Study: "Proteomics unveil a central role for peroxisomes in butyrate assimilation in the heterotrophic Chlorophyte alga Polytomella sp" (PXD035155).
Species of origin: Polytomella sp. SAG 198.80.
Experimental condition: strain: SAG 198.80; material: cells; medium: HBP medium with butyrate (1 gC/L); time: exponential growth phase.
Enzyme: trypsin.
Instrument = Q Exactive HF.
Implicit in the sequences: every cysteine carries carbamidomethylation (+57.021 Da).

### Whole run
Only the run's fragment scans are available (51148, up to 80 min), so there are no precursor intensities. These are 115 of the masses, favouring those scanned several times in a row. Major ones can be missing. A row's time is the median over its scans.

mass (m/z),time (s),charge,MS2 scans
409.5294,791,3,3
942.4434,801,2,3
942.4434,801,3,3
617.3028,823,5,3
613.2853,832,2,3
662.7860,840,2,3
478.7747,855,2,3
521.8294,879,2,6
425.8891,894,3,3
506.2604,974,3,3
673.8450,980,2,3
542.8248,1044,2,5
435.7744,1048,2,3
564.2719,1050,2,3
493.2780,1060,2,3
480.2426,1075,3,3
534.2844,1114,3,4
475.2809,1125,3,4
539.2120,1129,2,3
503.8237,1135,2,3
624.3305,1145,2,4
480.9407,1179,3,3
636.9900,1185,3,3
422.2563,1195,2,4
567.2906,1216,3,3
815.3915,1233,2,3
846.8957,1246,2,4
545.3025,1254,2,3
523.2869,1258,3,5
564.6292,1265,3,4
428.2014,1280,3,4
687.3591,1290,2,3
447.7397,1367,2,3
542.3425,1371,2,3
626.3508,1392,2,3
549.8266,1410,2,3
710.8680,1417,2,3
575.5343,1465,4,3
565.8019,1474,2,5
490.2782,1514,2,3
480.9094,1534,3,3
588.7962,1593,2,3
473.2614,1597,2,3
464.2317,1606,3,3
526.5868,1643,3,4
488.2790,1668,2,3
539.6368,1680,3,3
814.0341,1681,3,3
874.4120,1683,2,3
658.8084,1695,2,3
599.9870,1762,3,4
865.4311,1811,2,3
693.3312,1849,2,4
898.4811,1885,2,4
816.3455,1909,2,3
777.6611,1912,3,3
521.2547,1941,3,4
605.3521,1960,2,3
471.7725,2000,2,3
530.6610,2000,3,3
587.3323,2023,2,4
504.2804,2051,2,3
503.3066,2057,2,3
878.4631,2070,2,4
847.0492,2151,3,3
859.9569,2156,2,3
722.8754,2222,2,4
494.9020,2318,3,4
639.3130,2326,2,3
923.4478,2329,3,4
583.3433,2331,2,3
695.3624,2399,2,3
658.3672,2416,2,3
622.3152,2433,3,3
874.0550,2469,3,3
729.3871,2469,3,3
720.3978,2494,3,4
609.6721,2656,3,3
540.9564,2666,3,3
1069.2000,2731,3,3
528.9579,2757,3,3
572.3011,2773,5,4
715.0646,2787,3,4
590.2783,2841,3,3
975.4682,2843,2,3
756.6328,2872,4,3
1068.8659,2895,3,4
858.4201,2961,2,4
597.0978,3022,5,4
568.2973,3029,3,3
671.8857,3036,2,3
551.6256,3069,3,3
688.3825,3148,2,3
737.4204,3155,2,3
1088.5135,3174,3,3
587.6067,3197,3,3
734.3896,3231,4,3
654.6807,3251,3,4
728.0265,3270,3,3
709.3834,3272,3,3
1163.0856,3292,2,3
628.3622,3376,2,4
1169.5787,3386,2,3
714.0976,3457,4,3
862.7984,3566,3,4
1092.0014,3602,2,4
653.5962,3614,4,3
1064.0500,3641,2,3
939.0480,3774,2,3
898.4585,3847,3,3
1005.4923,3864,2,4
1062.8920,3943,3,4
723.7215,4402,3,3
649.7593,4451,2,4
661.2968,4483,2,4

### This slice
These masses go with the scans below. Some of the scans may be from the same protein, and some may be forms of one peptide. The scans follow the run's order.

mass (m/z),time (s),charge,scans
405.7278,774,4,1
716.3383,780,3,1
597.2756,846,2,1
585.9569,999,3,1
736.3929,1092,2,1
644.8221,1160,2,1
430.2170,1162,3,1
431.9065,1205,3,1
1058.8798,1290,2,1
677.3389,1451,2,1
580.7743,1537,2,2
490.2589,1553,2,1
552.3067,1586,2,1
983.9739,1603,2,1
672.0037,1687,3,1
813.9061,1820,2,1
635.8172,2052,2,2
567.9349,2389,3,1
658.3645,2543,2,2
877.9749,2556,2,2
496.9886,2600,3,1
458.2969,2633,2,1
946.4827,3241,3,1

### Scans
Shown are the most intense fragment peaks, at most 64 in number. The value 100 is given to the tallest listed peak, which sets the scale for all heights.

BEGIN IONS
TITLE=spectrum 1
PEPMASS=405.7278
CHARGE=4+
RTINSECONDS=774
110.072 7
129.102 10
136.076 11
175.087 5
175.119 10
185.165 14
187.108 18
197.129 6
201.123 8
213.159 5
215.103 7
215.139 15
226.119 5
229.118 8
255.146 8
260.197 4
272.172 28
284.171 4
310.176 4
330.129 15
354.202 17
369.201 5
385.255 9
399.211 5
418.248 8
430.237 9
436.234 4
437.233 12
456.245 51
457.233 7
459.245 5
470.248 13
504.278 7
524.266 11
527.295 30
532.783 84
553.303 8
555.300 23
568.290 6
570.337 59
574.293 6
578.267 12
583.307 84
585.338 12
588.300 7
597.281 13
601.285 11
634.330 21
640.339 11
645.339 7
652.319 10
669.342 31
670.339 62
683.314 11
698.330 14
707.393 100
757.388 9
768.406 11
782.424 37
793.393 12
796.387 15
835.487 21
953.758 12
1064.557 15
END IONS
Top hit: LVELTGGDKHNAIPR 0.99
Protein: Peptidase M20 dimerisation domain-containing protein (PPAR00522_LOCUS15476, A0A7S0VFN2, Polytomella parva)
Ions assigned: 175.12 y1+; 272.17 y2+; 385.26 y3+; 570.34 y5+; 707.39 y6+; 354.20 y6++; 835.49 y7+; 418.25 y7++; 504.28 y9++; 1064.56 y10+; 532.78 y10++; 583.31 y11++; 213.16 b2+; 255.15 y2-NH3+; 553.30 y5-NH3+; 524.27 y10-NH3++; 574.29 b11-NH3++; 185.17 a2+; 197.13 int(LT-H2O); 201.12 int(VE-CO); 215.14 int(LT); 229.12 int(VE); 110.07 immonium H

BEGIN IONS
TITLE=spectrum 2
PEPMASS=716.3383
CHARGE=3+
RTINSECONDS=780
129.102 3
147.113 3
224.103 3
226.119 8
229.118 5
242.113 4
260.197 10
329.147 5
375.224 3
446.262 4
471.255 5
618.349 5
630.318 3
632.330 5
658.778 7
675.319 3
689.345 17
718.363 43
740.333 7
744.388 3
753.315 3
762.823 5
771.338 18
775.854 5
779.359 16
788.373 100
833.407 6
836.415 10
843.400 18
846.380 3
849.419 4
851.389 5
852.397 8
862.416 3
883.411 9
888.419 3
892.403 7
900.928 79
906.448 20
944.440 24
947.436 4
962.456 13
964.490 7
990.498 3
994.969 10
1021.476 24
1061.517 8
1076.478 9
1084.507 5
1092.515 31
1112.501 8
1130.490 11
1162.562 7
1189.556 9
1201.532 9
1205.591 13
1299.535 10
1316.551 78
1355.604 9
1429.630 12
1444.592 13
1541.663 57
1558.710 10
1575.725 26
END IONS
Top hit: GTTSPQPERENNFGGEADLK 0.99
Protein: Aconitase/3-isopropylmalate dehydratase large subunit alpha/beta/alpha domain-containing protein (PPAR00522_LOCUS18566, A0A7S0YM73, Polytomella parva)
Ions assigned: 147.11 y1+; 260.20 y2+; 375.22 y3+; 446.26 y4+; 632.33 y6+; 689.35 y7+; 836.42 y8+; 675.32 y12++; 1575.73 y14+; 788.37 y14++; 852.40 y15++; 900.93 y16++; 944.44 y17++; 994.97 y18++; 129.10 y1-H2O+; 1558.71 y14-NH3+; 779.36 y14-H2O++; 843.40 y15-H2O++; 242.11 b3-H2O+; 329.15 b4-H2O+; 226.12 int(PQ); 229.12 int(DL); 740.33 int(PERENN)

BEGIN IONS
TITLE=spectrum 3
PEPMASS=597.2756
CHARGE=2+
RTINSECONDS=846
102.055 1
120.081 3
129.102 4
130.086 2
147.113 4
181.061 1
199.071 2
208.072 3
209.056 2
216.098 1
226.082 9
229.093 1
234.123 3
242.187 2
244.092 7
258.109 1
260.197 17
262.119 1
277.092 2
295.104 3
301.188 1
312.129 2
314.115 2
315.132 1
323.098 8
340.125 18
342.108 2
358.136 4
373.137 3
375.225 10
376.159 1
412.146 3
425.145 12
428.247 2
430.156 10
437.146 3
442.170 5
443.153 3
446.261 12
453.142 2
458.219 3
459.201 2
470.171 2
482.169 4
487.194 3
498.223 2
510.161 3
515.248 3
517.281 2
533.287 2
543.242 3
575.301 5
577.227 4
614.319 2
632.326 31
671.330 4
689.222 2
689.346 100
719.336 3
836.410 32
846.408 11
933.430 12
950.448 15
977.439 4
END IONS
Relative to scan 2, this peptide measures about 953.46 Da lighter. The peaks in common include scan 2's y1+, y2+, y3+, y4+, y6+, y7+ and y8+.
Top hit: ENNFGGEADLK 0.99
Protein: Aconitase/3-isopropylmalate dehydratase large subunit alpha/beta/alpha domain-containing protein (PPAR00522_LOCUS18566, A0A7S0YM73, Polytomella parva)
Ions assigned: 147.11 y1+; 260.20 y2+; 375.23 y3+; 446.26 y4+; 575.30 y5+; 632.33 y6+; 689.35 y7+; 836.41 y8+; 244.09 b2+; 358.14 b3+; 129.10 y1-H2O+; 130.09 y1-NH3+; 242.19 y2-H2O+; 428.25 y4-H2O+; 614.32 y6-H2O+; 671.33 y7-H2O+; 933.43 y9-NH3+; 226.08 b2-H2O+; 340.13 b3-H2O+; 487.19 b4-H2O+; 102.06 a1+; 216.10 a2+; 229.09 int(NN); 234.12 int(NF-CO); 258.11 int(GEA); 262.12 int(NF); 315.13 int(GGEA); 373.14 int(GEAD); 376.16 int(NNF); 120.08 immonium F

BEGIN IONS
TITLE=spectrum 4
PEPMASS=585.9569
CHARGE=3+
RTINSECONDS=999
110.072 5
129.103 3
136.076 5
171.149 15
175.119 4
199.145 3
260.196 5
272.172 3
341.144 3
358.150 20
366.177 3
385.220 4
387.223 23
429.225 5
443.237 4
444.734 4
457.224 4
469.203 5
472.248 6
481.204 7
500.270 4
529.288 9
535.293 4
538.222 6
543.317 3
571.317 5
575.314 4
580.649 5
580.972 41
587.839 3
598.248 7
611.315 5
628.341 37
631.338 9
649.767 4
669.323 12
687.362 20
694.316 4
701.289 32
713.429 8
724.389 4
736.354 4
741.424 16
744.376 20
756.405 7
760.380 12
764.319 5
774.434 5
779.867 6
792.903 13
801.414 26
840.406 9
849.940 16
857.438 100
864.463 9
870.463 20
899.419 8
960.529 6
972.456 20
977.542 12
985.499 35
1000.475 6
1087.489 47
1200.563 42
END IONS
Top hit: VVYGHLDDPENQELK 0.99
Protein: Aconitase/3-isopropylmalate dehydratase large subunit alpha/beta/alpha domain-containing protein (PPAR00522_LOCUS18566, A0A7S0YM73, Polytomella parva)
Ions assigned: 260.20 y2+; 631.34 y5+; 760.38 y6+; 857.44 y7+; 429.23 y7++; 972.46 y8+; 1087.49 y9+; 1200.56 y10+; 669.32 y11++; 199.15 b2+; 899.42 b8+; 129.10 y1-H2O+; 500.27 y4-NH3+; 840.41 y7-NH3+; 171.15 a2+; 341.14 int(PEN); 358.15 int(YGH); 366.18 int(HLD); 469.20 int(PENQ); 481.20 int(HLDD); 598.25 int(PENQE); 110.07 immonium H; 136.08 immonium Y

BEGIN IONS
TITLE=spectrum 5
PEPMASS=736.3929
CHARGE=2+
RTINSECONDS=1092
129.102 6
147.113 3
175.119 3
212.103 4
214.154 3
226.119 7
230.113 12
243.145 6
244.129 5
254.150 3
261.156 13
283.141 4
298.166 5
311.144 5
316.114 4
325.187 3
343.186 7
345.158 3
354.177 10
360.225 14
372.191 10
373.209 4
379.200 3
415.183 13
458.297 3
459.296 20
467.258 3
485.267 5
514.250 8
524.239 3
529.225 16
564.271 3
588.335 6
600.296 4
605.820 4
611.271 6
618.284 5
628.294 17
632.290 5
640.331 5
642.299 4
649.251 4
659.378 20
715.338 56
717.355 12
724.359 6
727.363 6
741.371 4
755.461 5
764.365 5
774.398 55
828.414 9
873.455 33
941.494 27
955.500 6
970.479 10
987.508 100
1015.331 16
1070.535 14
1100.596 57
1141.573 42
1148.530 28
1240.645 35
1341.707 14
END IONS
Top hit: AATQINVDAEVVNK 0.99
Protein: Uncharacterized protein (PPAR00522_LOCUS3535, A0A7S0URC0, Polytomella parva)
Ions assigned: 147.11 y1+; 261.16 y2+; 360.23 y3+; 459.30 y4+; 588.34 y5+; 659.38 y6+; 774.40 y7+; 873.46 y8+; 987.51 y9+; 1100.60 y10+; 244.13 b3+; 372.19 b4+; 485.27 b5+; 129.10 y1-H2O+; 243.15 y2-H2O+; 970.48 y9-NH3+; 605.82 y11-H2O++; 226.12 b3-H2O+; 354.18 b4-H2O+; 467.26 b5-H2O+; 212.10 int(TQ-H2O); 230.11 int(TQ); 316.11 int(DAE); 415.18 int(VDAE)

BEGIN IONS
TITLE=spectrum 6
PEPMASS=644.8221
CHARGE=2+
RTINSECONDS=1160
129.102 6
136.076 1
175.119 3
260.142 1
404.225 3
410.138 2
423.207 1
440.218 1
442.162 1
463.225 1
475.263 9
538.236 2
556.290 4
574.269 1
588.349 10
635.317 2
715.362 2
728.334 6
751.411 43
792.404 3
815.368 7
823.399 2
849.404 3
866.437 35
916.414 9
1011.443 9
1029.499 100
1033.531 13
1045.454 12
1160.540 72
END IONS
Top hit: KMYDYLAATGR 0.99
Protein: Aconitase/3-isopropylmalate dehydratase large subunit alpha/beta/alpha domain-containing protein (PPAR00522_LOCUS18566, A0A7S0YM73, Polytomella parva)
Ions assigned: 175.12 y1+; 404.23 y4+; 475.26 y5+; 588.35 y6+; 751.41 y7+; 866.44 y8+; 1029.50 y9+; 1160.54 y10+; 260.14 b2+; 423.21 b3+; 538.24 b4+; 849.40 y8-NH3+; 410.14 int(MYD); 442.16 int(YDY); 136.08 immonium Y
Probable co-eluting peptide: QLETSGDYAFR, 2+, precursor 643.80. Ions: 556.29 y4+; 728.33 y6+; 815.37 y7+; 916.41 y8+; 1045.45 y9+

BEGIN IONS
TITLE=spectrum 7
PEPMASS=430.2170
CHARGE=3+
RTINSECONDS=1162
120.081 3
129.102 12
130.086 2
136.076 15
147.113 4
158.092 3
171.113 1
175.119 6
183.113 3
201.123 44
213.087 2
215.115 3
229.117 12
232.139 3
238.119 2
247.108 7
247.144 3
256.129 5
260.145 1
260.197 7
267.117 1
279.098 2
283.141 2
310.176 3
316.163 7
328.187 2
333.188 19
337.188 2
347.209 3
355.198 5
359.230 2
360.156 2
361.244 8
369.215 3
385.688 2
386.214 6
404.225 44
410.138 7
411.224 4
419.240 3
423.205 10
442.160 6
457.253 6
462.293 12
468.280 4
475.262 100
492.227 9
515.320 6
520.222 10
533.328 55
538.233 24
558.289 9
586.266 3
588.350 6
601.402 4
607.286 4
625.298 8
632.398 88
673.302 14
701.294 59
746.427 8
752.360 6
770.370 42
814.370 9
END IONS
Same neutral mass as scan 6, in a different charge state and at about the same time. Shared peaks include that scan's b2+, b3+, b4+, y1+, y4+, y5+ and y6+.
Top hit: KMYDYLAATGR 0.99
Protein: Aconitase/3-isopropylmalate dehydratase large subunit alpha/beta/alpha domain-containing protein (PPAR00522_LOCUS18566, A0A7S0YM73, Polytomella parva)
Ions assigned: 175.12 y1+; 232.14 y2+; 333.19 y3+; 404.23 y4+; 475.26 y5+; 588.35 y6+; 260.15 b2+; 423.21 b3+; 538.23 b4+; 701.29 b5+; 814.37 b6+; 158.09 y1-NH3+; 215.12 y2-NH3+; 316.16 y3-NH3+; 386.21 y4-H2O+; 457.25 y5-H2O+; 520.22 b4-H2O+; 673.30 a5+; 279.10 int(YD); 410.14 int(MYD); 442.16 int(YDY); 136.08 immonium Y

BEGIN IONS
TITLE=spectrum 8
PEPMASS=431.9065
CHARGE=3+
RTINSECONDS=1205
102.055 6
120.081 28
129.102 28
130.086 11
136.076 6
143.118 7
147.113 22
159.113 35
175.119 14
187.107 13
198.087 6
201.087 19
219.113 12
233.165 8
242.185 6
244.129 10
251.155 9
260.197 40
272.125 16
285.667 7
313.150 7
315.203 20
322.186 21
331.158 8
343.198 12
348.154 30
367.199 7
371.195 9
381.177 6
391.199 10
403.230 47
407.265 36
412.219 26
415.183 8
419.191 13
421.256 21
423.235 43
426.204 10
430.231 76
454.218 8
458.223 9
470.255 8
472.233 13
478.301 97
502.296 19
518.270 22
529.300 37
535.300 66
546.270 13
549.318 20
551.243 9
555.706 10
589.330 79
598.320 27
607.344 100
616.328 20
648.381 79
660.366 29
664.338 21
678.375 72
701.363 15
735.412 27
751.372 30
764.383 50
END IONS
Top hit: SVKDVSAEAFIK 0.99
Protein: Small ribosomal subunit protein eS19 (PPAR00522_LOCUS6168, A0A7S0UYS0, Polytomella parva)
Ions assigned: 147.11 y1+; 260.20 y2+; 407.27 y3+; 478.30 y4+; 607.34 y5+; 678.38 y6+; 187.11 b2+; 315.20 b3+; 430.23 b4+; 529.30 b5+; 616.33 b6+; 129.10 y1-H2O+; 130.09 y1-NH3+; 242.19 y2-H2O+; 589.33 y5-H2O+; 660.37 y6-H2O+; 412.22 b4-H2O+; 598.32 b6-H2O+; 159.11 a2+; 201.09 int(AE); 219.11 int(AF); 244.13 int(KD); 272.13 int(AEA); 343.20 int(VKD); 348.15 int(EAF); 419.19 int(AEAF); 102.06 immonium E; 120.08 immonium F

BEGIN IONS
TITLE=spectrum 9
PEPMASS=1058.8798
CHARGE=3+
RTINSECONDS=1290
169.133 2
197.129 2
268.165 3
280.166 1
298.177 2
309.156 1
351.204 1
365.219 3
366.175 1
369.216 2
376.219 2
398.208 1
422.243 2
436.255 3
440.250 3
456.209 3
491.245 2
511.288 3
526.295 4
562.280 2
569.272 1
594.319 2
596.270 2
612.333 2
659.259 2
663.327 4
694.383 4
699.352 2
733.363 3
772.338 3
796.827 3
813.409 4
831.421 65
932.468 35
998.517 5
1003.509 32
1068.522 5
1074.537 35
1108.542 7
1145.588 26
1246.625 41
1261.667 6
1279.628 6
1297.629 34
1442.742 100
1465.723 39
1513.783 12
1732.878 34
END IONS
Top hit: AAQSN[+0.9840]GEIKPAASAPAPVAPVTAAATPATADASAK 0.85
Protein: Uncharacterized protein (PPAR00522_LOCUS3535, A0A7S0URC0, Polytomella parva)
Ions assigned: 376.22 y4+; 491.25 y5+; 562.28 y6+; 663.33 y7+; 831.42 y9+; 932.47 y10+; 1003.51 y11+; 1074.54 y12+; 1145.59 y13+; 1246.63 y14+; 1442.74 y16+; 1513.78 y17+; 659.26 b7+; 772.34 b8+; 1068.52 b11+; 1297.63 b14+; 1465.72 b16+; 733.36 b16++; 1732.88 b19+; 813.41 y9-H2O+; 1279.63 b14-H2O+; 169.13 int(PV-CO); 197.13 int(PV); 268.17 int(APV); 280.17 int(PVT-H2O); 298.18 int(PVT); 365.22 int(PAPV); 436.26 int(PAPVA); 440.25 int(PVTAA); 456.21 int(PATAD); 511.29 int(PVTAAA)

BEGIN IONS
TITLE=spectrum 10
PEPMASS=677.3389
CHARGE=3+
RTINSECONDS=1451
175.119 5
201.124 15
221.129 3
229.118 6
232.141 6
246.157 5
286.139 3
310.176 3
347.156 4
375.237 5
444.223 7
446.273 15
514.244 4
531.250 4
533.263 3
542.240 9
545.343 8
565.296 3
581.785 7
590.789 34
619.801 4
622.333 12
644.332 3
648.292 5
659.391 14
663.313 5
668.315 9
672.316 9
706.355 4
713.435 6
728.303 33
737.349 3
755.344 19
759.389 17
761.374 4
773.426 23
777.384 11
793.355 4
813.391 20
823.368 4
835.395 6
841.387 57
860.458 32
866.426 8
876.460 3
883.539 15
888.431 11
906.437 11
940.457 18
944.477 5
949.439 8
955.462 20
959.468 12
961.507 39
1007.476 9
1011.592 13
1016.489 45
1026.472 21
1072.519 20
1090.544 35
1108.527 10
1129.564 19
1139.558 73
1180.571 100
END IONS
Top hit: M[+15.9949]SHAVEGLVETSNNVASLR 0.99
Protein: Peptidase M20 dimerisation domain-containing protein (PPAR00522_LOCUS15476, A0A7S0VFN2, Polytomella parva)
Ions assigned: 175.12 y1+; 375.24 y3+; 446.27 y4+; 545.34 y5+; 659.39 y6+; 773.43 y7+; 860.46 y8+; 961.51 y9+; 1090.54 y10+; 542.24 b5+; 728.30 b7+; 841.39 b8+; 940.46 b9+; 944.48 y9-NH3+; 777.38 b8-CH4SO+; 876.46 b9-CH4SO+; 514.24 a5+; 813.39 a8+; 286.14 int(VEG)

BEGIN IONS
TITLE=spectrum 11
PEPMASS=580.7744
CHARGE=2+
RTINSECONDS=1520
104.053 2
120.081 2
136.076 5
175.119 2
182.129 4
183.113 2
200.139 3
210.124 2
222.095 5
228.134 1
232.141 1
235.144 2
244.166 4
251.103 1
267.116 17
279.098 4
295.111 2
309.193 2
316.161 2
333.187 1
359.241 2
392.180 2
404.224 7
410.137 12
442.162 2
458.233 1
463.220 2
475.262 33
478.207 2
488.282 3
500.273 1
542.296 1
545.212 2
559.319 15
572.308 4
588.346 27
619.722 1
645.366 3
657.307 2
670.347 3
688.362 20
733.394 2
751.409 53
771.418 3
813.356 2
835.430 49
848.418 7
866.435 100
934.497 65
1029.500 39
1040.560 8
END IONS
Against scan 7, the neutral mass is about 128.09 Da lighter. The peaks in common include scan 7's y1+, y2+, y3+, y4+, y5+ and y6+. Moved by the same mass: that scan's b3+ to 295.11 (b2+ here), b4+ to 410.14 (b3+ here).
Top hit: MYDYLAATGR 0.99
Protein: Aconitase/3-isopropylmalate dehydratase large subunit alpha/beta/alpha domain-containing protein (PPAR00522_LOCUS18566, A0A7S0YM73, Polytomella parva)
Ions assigned: 175.12 y1+; 232.14 y2+; 333.19 y3+; 404.22 y4+; 475.26 y5+; 588.35 y6+; 751.41 y7+; 866.44 y8+; 1029.50 y9+; 295.11 b2+; 410.14 b3+; 316.16 y3-NH3+; 458.23 y5-NH3+; 733.39 y7-H2O+; 848.42 y8-H2O+; 267.12 a2+; 251.10 int(YD-CO); 279.10 int(YD); 392.18 int(DYL); 442.16 int(YDY); 463.22 int(DYLA); 104.05 immonium M; 136.08 immonium Y

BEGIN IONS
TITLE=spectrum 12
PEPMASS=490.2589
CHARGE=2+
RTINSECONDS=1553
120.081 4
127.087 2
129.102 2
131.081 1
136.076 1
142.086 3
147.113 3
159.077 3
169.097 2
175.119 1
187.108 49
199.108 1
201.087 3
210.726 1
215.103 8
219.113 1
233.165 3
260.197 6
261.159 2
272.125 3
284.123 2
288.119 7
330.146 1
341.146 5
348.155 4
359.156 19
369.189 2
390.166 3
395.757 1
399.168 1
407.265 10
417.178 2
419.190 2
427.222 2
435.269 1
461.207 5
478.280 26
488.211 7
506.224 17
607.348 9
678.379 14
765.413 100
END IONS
Relative to scan 8, this peptide measures about 314.19 Da lighter. The peaks in common include that scan's y1+, y2+, y3+, y5+ and y6+. Shifted by that mass: that scan's b5+ to 215.10 (b2+ here).
Top hit: DVSAEAFIK 0.99
Protein: Small ribosomal subunit protein eS19 (PPAR00522_LOCUS6168, A0A7S0UYS0, Polytomella parva)
Ions assigned: 147.11 y1+; 260.20 y2+; 407.27 y3+; 607.35 y5+; 678.38 y6+; 765.41 y7+; 215.10 b2+; 129.10 y1-H2O+; 284.12 b3-H2O+; 187.11 a2+; 131.08 int(SA-CO); 159.08 int(SA); 201.09 int(AE); 219.11 int(AF); 233.17 int(FI-CO); 261.16 int(FI); 272.13 int(AEA); 288.12 int(SAE); 330.15 int(EAF-H2O); 348.16 int(EAF); 359.16 int(SAEA); 419.19 int(AEAF); 120.08 immonium F

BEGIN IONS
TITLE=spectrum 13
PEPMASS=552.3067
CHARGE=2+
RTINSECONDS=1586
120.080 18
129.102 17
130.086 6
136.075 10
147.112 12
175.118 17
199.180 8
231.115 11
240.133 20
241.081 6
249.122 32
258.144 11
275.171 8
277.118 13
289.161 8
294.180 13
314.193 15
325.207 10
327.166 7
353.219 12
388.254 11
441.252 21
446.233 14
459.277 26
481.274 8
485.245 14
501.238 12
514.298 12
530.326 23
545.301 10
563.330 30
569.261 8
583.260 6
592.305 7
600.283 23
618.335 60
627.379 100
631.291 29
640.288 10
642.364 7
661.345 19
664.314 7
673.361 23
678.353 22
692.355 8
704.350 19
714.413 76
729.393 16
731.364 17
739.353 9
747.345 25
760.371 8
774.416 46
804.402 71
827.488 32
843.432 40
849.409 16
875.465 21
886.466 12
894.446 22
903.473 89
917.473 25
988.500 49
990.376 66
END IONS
Top hit: EFLSPAALQK 0.99
Protein: Uncharacterized protein (PPAR00522_LOCUS3535, A0A7S0URC0, Polytomella parva)
Ions assigned: 147.11 y1+; 275.17 y2+; 388.25 y3+; 530.33 y5+; 627.38 y6+; 314.19 y6++; 714.41 y7+; 827.49 y8+; 277.12 b2+; 129.10 y1-H2O+; 130.09 y1-NH3+; 258.14 y2-NH3+; 249.12 a2+; 240.13 int(PAA); 327.17 int(SPAA); 353.22 int(PAAL); 481.27 int(PAALQ); 120.08 immonium F

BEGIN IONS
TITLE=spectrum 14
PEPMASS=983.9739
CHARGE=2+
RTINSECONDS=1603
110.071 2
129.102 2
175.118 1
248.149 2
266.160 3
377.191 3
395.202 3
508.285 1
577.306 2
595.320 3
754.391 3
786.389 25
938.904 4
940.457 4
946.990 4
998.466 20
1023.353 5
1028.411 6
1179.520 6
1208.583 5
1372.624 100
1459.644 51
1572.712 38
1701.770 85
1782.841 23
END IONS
Top hit: HKELSPYNPDWYYVR 0.99
Protein: Small ribosomal subunit protein eS19 (PPAR00522_LOCUS6168, A0A7S0UYS0, Polytomella parva)
Ions assigned: 175.12 y1+; 786.39 y5+; 998.47 y7+; 1372.62 y10+; 1459.64 y11+; 1701.77 y13+; 266.16 b2+; 395.20 b3+; 508.29 b4+; 595.32 b5+; 248.15 b2-H2O+; 377.19 b3-H2O+; 577.31 b5-H2O+; 110.07 immonium H

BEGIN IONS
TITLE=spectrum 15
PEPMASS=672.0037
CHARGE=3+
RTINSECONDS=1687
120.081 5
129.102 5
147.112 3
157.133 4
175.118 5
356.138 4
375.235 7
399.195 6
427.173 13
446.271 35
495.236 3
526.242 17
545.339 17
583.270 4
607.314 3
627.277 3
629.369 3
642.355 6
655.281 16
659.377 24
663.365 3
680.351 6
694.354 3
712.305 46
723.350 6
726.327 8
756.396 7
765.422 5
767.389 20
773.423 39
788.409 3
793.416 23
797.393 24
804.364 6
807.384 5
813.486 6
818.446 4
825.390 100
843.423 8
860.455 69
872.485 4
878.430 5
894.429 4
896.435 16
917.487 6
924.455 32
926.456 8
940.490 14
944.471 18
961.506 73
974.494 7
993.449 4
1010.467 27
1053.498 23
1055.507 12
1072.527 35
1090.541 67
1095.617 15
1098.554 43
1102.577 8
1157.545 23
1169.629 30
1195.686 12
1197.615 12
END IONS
Compared with scan 10, this peptide measures about 16.01 Da lighter. Shared peaks include that scan's y3+, y4+, y5+, y6+, y7+, y8+, y9+ and y10+. Moved by the same mass: that scan's b5+ to 526.24, b7+ to 712.31, b8+ to 825.39, b9+ to 924.46.
Top hit: MSHAVEGLVETSNNVASLR 0.99
Protein: Peptidase M20 dimerisation domain-containing protein (PPAR00522_LOCUS15476, A0A7S0VFN2, Polytomella parva)
Ions assigned: 175.12 y1+; 375.24 y3+; 446.27 y4+; 545.34 y5+; 659.38 y6+; 773.42 y7+; 860.46 y8+; 961.51 y9+; 1090.54 y10+; 356.14 b3+; 427.17 b4+; 526.24 b5+; 655.28 b6+; 712.31 b7+; 825.39 b8+; 924.46 b9+; 1053.50 b10+; 642.36 y6-NH3+; 756.40 y7-NH3+; 843.42 y8-NH3+; 944.47 y9-NH3+; 1072.53 y10-H2O+; 807.38 b8-H2O+; 726.33 b14-H2O++; 797.39 a8+; 399.20 int(NNVA)

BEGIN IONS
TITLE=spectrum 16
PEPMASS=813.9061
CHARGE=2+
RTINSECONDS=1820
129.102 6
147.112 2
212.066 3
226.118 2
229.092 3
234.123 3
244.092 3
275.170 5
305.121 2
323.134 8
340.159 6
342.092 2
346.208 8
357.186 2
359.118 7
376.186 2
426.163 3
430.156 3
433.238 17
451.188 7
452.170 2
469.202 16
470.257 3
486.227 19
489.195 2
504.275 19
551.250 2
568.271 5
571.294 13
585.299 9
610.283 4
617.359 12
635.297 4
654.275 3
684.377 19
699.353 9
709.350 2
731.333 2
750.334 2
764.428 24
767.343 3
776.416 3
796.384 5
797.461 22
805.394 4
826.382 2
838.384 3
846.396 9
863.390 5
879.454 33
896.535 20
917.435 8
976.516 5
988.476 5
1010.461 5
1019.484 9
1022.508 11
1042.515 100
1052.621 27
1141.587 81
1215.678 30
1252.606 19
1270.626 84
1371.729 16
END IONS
Top hit: NNKEVYDFLASAGAK 0.99
Protein: Aconitase/3-isopropylmalate dehydratase large subunit alpha/beta/alpha domain-containing protein (PPAR00522_LOCUS18566, A0A7S0YM73, Polytomella parva)
Ions assigned: 147.11 y1+; 275.17 y3+; 346.21 y4+; 433.24 y5+; 504.28 y6+; 617.36 y7+; 764.43 y8+; 879.45 y9+; 1042.52 y10+; 1141.59 y11+; 571.29 y11++; 1270.63 y12+; 229.09 b2+; 357.19 b3+; 486.23 b4+; 585.30 b5+; 863.39 b7+; 1010.46 b8+; 129.10 y1-H2O+; 1252.61 y12-H2O+; 212.07 b2-NH3+; 340.16 b3-NH3+; 469.20 b4-NH3+; 568.27 b5-NH3+; 731.33 b6-NH3+; 805.39 prec-NH3++; 376.19 int(DFL); 426.16 int(YDF)

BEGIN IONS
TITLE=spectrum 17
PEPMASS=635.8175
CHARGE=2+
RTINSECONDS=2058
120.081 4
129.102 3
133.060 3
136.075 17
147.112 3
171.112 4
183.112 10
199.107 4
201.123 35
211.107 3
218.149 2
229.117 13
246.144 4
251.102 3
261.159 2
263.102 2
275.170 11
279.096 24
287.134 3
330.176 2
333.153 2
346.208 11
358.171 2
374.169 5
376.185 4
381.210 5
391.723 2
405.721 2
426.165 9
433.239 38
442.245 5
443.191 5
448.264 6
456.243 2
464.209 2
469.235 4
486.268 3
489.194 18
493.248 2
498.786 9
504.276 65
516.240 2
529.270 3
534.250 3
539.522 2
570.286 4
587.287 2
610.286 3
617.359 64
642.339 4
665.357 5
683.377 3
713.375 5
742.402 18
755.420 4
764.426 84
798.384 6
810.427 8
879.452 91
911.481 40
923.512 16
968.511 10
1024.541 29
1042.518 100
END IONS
Relative to scan 16, the neutral mass is about 356.18 Da lighter. Recurring here: that scan's y3+, y4+, y5+, y6+, y7+, y8+, y9+ and y10+. Shifted by that mass: that scan's b5+ to 229.12 (b2+ here).
Top hit: EVYDFLASAGAK 0.99
Protein: Aconitase/3-isopropylmalate dehydratase large subunit alpha/beta/alpha domain-containing protein (PPAR00522_LOCUS18566, A0A7S0YM73, Polytomella parva)
Ions assigned: 147.11 y1+; 218.15 y2+; 275.17 y3+; 346.21 y4+; 433.24 y5+; 504.28 y6+; 617.36 y7+; 764.43 y8+; 879.45 y9+; 1042.52 y10+; 229.12 b2+; 129.10 y1-H2O+; 486.27 y6-H2O+; 211.11 b2-H2O+; 374.17 b3-H2O+; 489.19 b4-H2O+; 201.12 a2+; 251.10 int(YD-CO); 261.16 int(FL); 263.10 int(DF); 279.10 int(YD); 287.13 int(ASAG); 376.19 int(DFL); 426.17 int(YDF); 120.08 immonium F; 136.08 immonium Y

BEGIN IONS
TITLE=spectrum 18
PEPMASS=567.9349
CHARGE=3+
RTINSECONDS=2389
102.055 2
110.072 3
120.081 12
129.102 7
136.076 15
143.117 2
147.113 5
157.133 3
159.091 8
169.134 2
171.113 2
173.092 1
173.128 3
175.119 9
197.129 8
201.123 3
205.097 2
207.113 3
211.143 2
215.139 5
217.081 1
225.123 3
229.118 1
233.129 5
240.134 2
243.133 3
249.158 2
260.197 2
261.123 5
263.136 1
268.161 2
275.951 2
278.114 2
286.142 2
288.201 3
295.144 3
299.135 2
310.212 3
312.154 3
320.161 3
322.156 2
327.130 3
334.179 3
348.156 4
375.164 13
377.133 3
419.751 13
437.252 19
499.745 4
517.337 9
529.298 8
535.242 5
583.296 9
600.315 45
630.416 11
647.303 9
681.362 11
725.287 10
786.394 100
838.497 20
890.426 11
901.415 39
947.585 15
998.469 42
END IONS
Relative to scan 14, the neutral mass is about 265.15 Da lighter. The peaks in common include scan 14's y1+, y5+ and y7+. Shifted by that mass: that scan's b4+ to 243.13 (b2+ here).
Top hit: ELSPYNPDWYYVR 0.99
Protein: Small ribosomal subunit protein eS19 (PPAR00522_LOCUS6168, A0A7S0UYS0, Polytomella parva)
Ions assigned: 175.12 y1+; 437.25 y3+; 600.32 y4+; 786.39 y5+; 901.42 y6+; 998.47 y7+; 499.75 y7++; 243.13 b2+; 583.30 y4-NH3+; 225.12 b2-H2O+; 312.15 b3-H2O+; 102.06 a1+; 215.14 a2+; 173.13 int(LS-CO); 201.12 int(LS); 233.13 int(PY-CO); 261.12 int(PY); 278.11 int(YN); 327.13 int(NPD); 348.16 int(SPY); 375.16 int(PYN); 136.08 immonium Y; 159.09 immonium W

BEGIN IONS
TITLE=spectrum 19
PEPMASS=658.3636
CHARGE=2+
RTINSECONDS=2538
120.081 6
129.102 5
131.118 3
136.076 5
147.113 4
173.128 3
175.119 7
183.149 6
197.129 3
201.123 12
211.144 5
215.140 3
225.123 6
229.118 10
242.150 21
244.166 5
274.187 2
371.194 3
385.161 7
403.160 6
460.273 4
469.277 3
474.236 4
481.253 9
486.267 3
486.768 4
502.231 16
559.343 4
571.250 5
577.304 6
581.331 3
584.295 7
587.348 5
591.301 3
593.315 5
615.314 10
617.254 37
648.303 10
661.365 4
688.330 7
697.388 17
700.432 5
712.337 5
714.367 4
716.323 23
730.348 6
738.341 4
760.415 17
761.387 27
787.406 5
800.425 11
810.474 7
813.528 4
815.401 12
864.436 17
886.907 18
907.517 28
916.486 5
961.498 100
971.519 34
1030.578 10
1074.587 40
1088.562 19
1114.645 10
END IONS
Top hit: IQLPSW[+31.9898]VDVVK 0.85
Protein: Small ribosomal subunit protein eS19 (PPAR00522_LOCUS6168, A0A7S0UYS0, Polytomella parva)
Ions assigned: 147.11 y1+; 460.27 y4+; 559.34 y5+; 864.44 y7+; 961.50 y8+; 481.25 y8++; 1074.59 y9+; 242.15 b2+; 129.10 y1-H2O+; 593.32 y10-NH3++; 225.12 b2-NH3+; 403.16 int(PSW[+31.9898]); 502.23 int(PSW[+31.9898]V); 617.25 int(PSW[+31.9898]VD); 716.32 int(PSW[+31.9898]VDV)

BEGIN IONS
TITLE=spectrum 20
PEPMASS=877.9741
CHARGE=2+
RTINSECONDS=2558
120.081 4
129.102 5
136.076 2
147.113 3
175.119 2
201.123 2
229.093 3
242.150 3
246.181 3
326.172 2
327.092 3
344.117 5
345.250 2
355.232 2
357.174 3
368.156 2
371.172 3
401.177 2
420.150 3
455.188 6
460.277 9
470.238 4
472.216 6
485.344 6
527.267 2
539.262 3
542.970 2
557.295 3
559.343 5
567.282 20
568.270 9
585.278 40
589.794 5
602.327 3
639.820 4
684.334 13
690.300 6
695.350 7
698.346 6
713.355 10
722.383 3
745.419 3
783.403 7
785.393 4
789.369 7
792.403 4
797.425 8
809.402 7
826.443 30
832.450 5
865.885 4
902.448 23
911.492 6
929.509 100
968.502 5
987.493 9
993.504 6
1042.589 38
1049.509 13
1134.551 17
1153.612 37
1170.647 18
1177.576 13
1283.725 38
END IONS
Against scan 19, the neutral mass is about 439.22 Da heavier. Shared peaks include that scan's y1+, y4+ and y5+.
Top hit: NNDKIQLPSWVDVVK 0.99
Protein: Small ribosomal subunit protein eS19 (PPAR00522_LOCUS6168, A0A7S0UYS0, Polytomella parva)
Ions assigned: 147.11 y1+; 246.18 y2+; 345.25 y3+; 460.28 y4+; 559.34 y5+; 745.42 y6+; 832.45 y7+; 929.51 y8+; 1042.59 y9+; 1170.65 y10+; 1283.73 y11+; 229.09 b2+; 344.12 b3+; 472.22 b4+; 713.36 b6+; 826.44 b7+; 129.10 y1-H2O+; 911.49 y8-H2O+; 1153.61 y10-NH3+; 327.09 b3-NH3+; 455.19 b4-NH3+; 567.28 b5-H2O+; 568.27 b5-NH3+; 695.35 b6-H2O+; 809.40 b7-NH3+; 993.50 b9-NH3+; 589.79 b10-H2O++; 639.82 b11-NH3++; 242.15 int(IQ); 355.23 int(IQL); 371.17 int(PSW); 470.24 int(PSWV); 684.33 int(PSWVDV)

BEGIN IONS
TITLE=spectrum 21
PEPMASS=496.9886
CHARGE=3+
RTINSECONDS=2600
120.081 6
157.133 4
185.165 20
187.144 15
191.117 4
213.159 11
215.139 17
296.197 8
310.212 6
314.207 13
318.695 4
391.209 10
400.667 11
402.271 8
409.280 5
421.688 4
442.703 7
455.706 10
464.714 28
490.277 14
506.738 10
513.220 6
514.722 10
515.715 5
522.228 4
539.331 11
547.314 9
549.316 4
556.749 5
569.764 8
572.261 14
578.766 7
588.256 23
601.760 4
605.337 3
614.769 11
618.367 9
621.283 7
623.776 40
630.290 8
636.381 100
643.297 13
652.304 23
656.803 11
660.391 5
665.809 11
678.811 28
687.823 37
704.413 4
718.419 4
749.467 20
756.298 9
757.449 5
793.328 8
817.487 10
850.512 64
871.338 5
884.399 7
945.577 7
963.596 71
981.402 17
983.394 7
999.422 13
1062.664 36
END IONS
Top hit: VLTLVLTLPHGVVK 0.99
Protein: Peptidase M20 dimerisation domain-containing protein (PPAR00522_LOCUS15476, A0A7S0VFN2, Polytomella parva)
Ions assigned: 402.27 y4+; 539.33 y5+; 636.38 y6+; 318.70 y6++; 749.47 y7+; 850.51 y8+; 963.60 y9+; 1062.66 y10+; 213.16 b2+; 314.21 b3+; 945.58 y9-H2O+; 296.20 b3-H2O+; 409.28 b4-H2O+; 185.17 a2+; 187.14 int(LT-CO); 215.14 int(LT); 391.21 int(PHGV); 490.28 int(PHGVV)

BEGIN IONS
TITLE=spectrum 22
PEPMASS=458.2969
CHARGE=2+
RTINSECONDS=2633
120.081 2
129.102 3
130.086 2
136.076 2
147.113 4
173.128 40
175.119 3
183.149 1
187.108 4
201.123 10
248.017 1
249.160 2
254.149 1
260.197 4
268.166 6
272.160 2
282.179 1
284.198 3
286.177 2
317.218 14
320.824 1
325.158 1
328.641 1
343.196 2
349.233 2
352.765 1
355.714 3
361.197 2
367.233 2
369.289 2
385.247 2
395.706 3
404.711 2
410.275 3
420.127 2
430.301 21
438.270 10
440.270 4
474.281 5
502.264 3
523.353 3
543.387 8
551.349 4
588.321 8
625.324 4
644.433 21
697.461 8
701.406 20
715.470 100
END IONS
Top hit: SLATILGLK 0.99
Protein: Uncharacterized protein (PPAR00522_LOCUS3535, A0A7S0URC0, Polytomella parva)
Ions assigned: 147.11 y1+; 260.20 y2+; 317.22 y3+; 430.30 y4+; 543.39 y5+; 644.43 y6+; 715.47 y7+; 201.12 b2+; 272.16 b3+; 129.10 y1-H2O+; 130.09 y1-NH3+; 697.46 y7-H2O+; 349.23 y7-H2O++; 254.15 b3-H2O+; 173.13 a2+; 268.17 int(LAT-H2O); 284.20 int(ILG); 286.18 int(LAT); 385.25 int(TILG)

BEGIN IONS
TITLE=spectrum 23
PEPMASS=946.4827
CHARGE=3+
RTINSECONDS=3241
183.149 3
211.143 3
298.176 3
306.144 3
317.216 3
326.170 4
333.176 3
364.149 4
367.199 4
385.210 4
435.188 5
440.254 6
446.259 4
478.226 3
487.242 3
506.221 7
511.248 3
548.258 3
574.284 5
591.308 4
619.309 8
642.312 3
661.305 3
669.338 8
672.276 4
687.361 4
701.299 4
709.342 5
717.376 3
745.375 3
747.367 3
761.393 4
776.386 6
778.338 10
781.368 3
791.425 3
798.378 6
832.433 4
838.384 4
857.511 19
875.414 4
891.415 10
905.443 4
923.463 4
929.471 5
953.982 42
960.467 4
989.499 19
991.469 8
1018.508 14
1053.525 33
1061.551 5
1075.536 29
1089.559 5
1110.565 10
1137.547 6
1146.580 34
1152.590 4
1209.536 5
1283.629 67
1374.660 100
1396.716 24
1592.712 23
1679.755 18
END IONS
Top hit: AEYAALLGAAPEVNAIHAGLECGILGEK 0.99
Protein: Peptidase M20 dimerisation domain-containing protein (PPAR00522_LOCUS15476, A0A7S0VFN2, Polytomella parva)
Ions assigned: 333.18 y3+; 446.26 y4+; 776.39 y7+; 905.44 y8+; 1018.51 y9+; 1075.54 y10+; 1146.58 y11+; 1283.63 y12+; 642.31 y12++; 1396.72 y13+; 953.98 y18++; 989.50 y19++; 1053.53 y21++; 364.15 b3+; 435.19 b4+; 506.22 b5+; 619.31 b6+; 832.43 y16-NH3++; 478.23 a5+; 591.31 a6+; 306.14 int(YAA); 326.17 int(PEV); 511.25 int(PEVNA)

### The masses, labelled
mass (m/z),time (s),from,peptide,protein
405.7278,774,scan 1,LVELTGGDKHNAIPR,Peptidase M20 dimerisation domain-containing protein (A0A7S0VFN2)
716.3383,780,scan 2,GTTSPQPERENNFGGEADLK,Aconitase/3-isopropylmalate dehydratase large subunit alpha/beta/alpha domain-containing protein (A0A7S0YM73)
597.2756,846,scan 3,ENNFGGEADLK,Aconitase/3-isopropylmalate dehydratase large subunit alpha/beta/alpha domain-containing protein (A0A7S0YM73)
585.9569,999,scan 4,VVYGHLDDPENQELK,Aconitase/3-isopropylmalate dehydratase large subunit alpha/beta/alpha domain-containing protein (A0A7S0YM73)
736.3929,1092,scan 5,AATQINVDAEVVNK,Uncharacterized protein (A0A7S0URC0)
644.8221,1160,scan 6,KMYDYLAATGR,Aconitase/3-isopropylmalate dehydratase large subunit alpha/beta/alpha domain-containing protein (A0A7S0YM73)
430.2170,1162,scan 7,KMYDYLAATGR,Aconitase/3-isopropylmalate dehydratase large subunit alpha/beta/alpha domain-containing protein (A0A7S0YM73)
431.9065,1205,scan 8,SVKDVSAEAFIK,Small ribosomal subunit protein eS19 (A0A7S0UYS0)
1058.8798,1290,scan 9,AAQSN[+0.9840]GEIKPAASAPAPVAPVTAAATPATADASAK,Uncharacterized protein (A0A7S0URC0)
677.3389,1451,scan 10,M[+15.9949]SHAVEGLVETSNNVASLR,Peptidase M20 dimerisation domain-containing protein (A0A7S0VFN2)
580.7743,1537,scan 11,MYDYLAATGR,Aconitase/3-isopropylmalate dehydratase large subunit alpha/beta/alpha domain-containing protein (A0A7S0YM73)
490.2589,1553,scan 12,DVSAEAFIK,Small ribosomal subunit protein eS19 (A0A7S0UYS0)
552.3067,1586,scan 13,EFLSPAALQK,Uncharacterized protein (A0A7S0URC0)
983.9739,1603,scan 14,HKELSPYNPDWYYVR,Small ribosomal subunit protein eS19 (A0A7S0UYS0)
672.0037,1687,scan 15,MSHAVEGLVETSNNVASLR,Peptidase M20 dimerisation domain-containing protein (A0A7S0VFN2)
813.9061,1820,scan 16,NNKEVYDFLASAGAK,Aconitase/3-isopropylmalate dehydratase large subunit alpha/beta/alpha domain-containing protein (A0A7S0YM73)
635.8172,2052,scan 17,EVYDFLASAGAK,Aconitase/3-isopropylmalate dehydratase large subunit alpha/beta/alpha domain-containing protein (A0A7S0YM73)
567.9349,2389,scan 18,ELSPYNPDWYYVR,Small ribosomal subunit protein eS19 (A0A7S0UYS0)
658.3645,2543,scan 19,IQLPSW[+31.9898]VDVVK,Small ribosomal subunit protein eS19 (A0A7S0UYS0)
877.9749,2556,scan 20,NNDKIQLPSWVDVVK,Small ribosomal subunit protein eS19 (A0A7S0UYS0)
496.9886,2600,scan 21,VLTLVLTLPHGVVK,Peptidase M20 dimerisation domain-containing protein (A0A7S0VFN2)
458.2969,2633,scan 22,SLATILGLK,Uncharacterized protein (A0A7S0URC0)
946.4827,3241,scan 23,AEYAALLGAAPEVNAIHAGLECGILGEK,Peptidase M20 dimerisation domain-containing protein (A0A7S0VFN2)

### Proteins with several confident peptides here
- Scans 1, 10, 15, 21 and 23: 4 peptides of Peptidase M20 dimerisation domain-containing protein (PPAR00522_LOCUS15476, A0A7S0VFN2, Polytomella parva). These scans cover residues 22-36, 102-134 and 201-228 of its 273 residues.
- Scans 2, 3, 4, 6, 7, 11, 16 and 17: 7 peptides of Aconitase/3-isopropylmalate dehydratase large subunit alpha/beta/alpha domain-containing protein (PPAR00522_LOCUS18566, A0A7S0YM73, Polytomella parva). These scans cover residues 72-86, 135-154, 159-173 and 315-325 of its 374 residues.
- Scans 5, 9, 13 and 22: 4 peptides of Uncharacterized protein (PPAR00522_LOCUS3535, A0A7S0URC0, Polytomella parva). These scans cover residues 22-31, 36-49, 185-193 and 218-252 of its 318 residues.
- Scans 8, 12, 14, 18, 19 and 20: 6 peptides of Small ribosomal subunit protein eS19 (PPAR00522_LOCUS6168, A0A7S0UYS0, Polytomella parva). These scans cover residues 8-19, 27-41 and 45-59 of its 142 residues.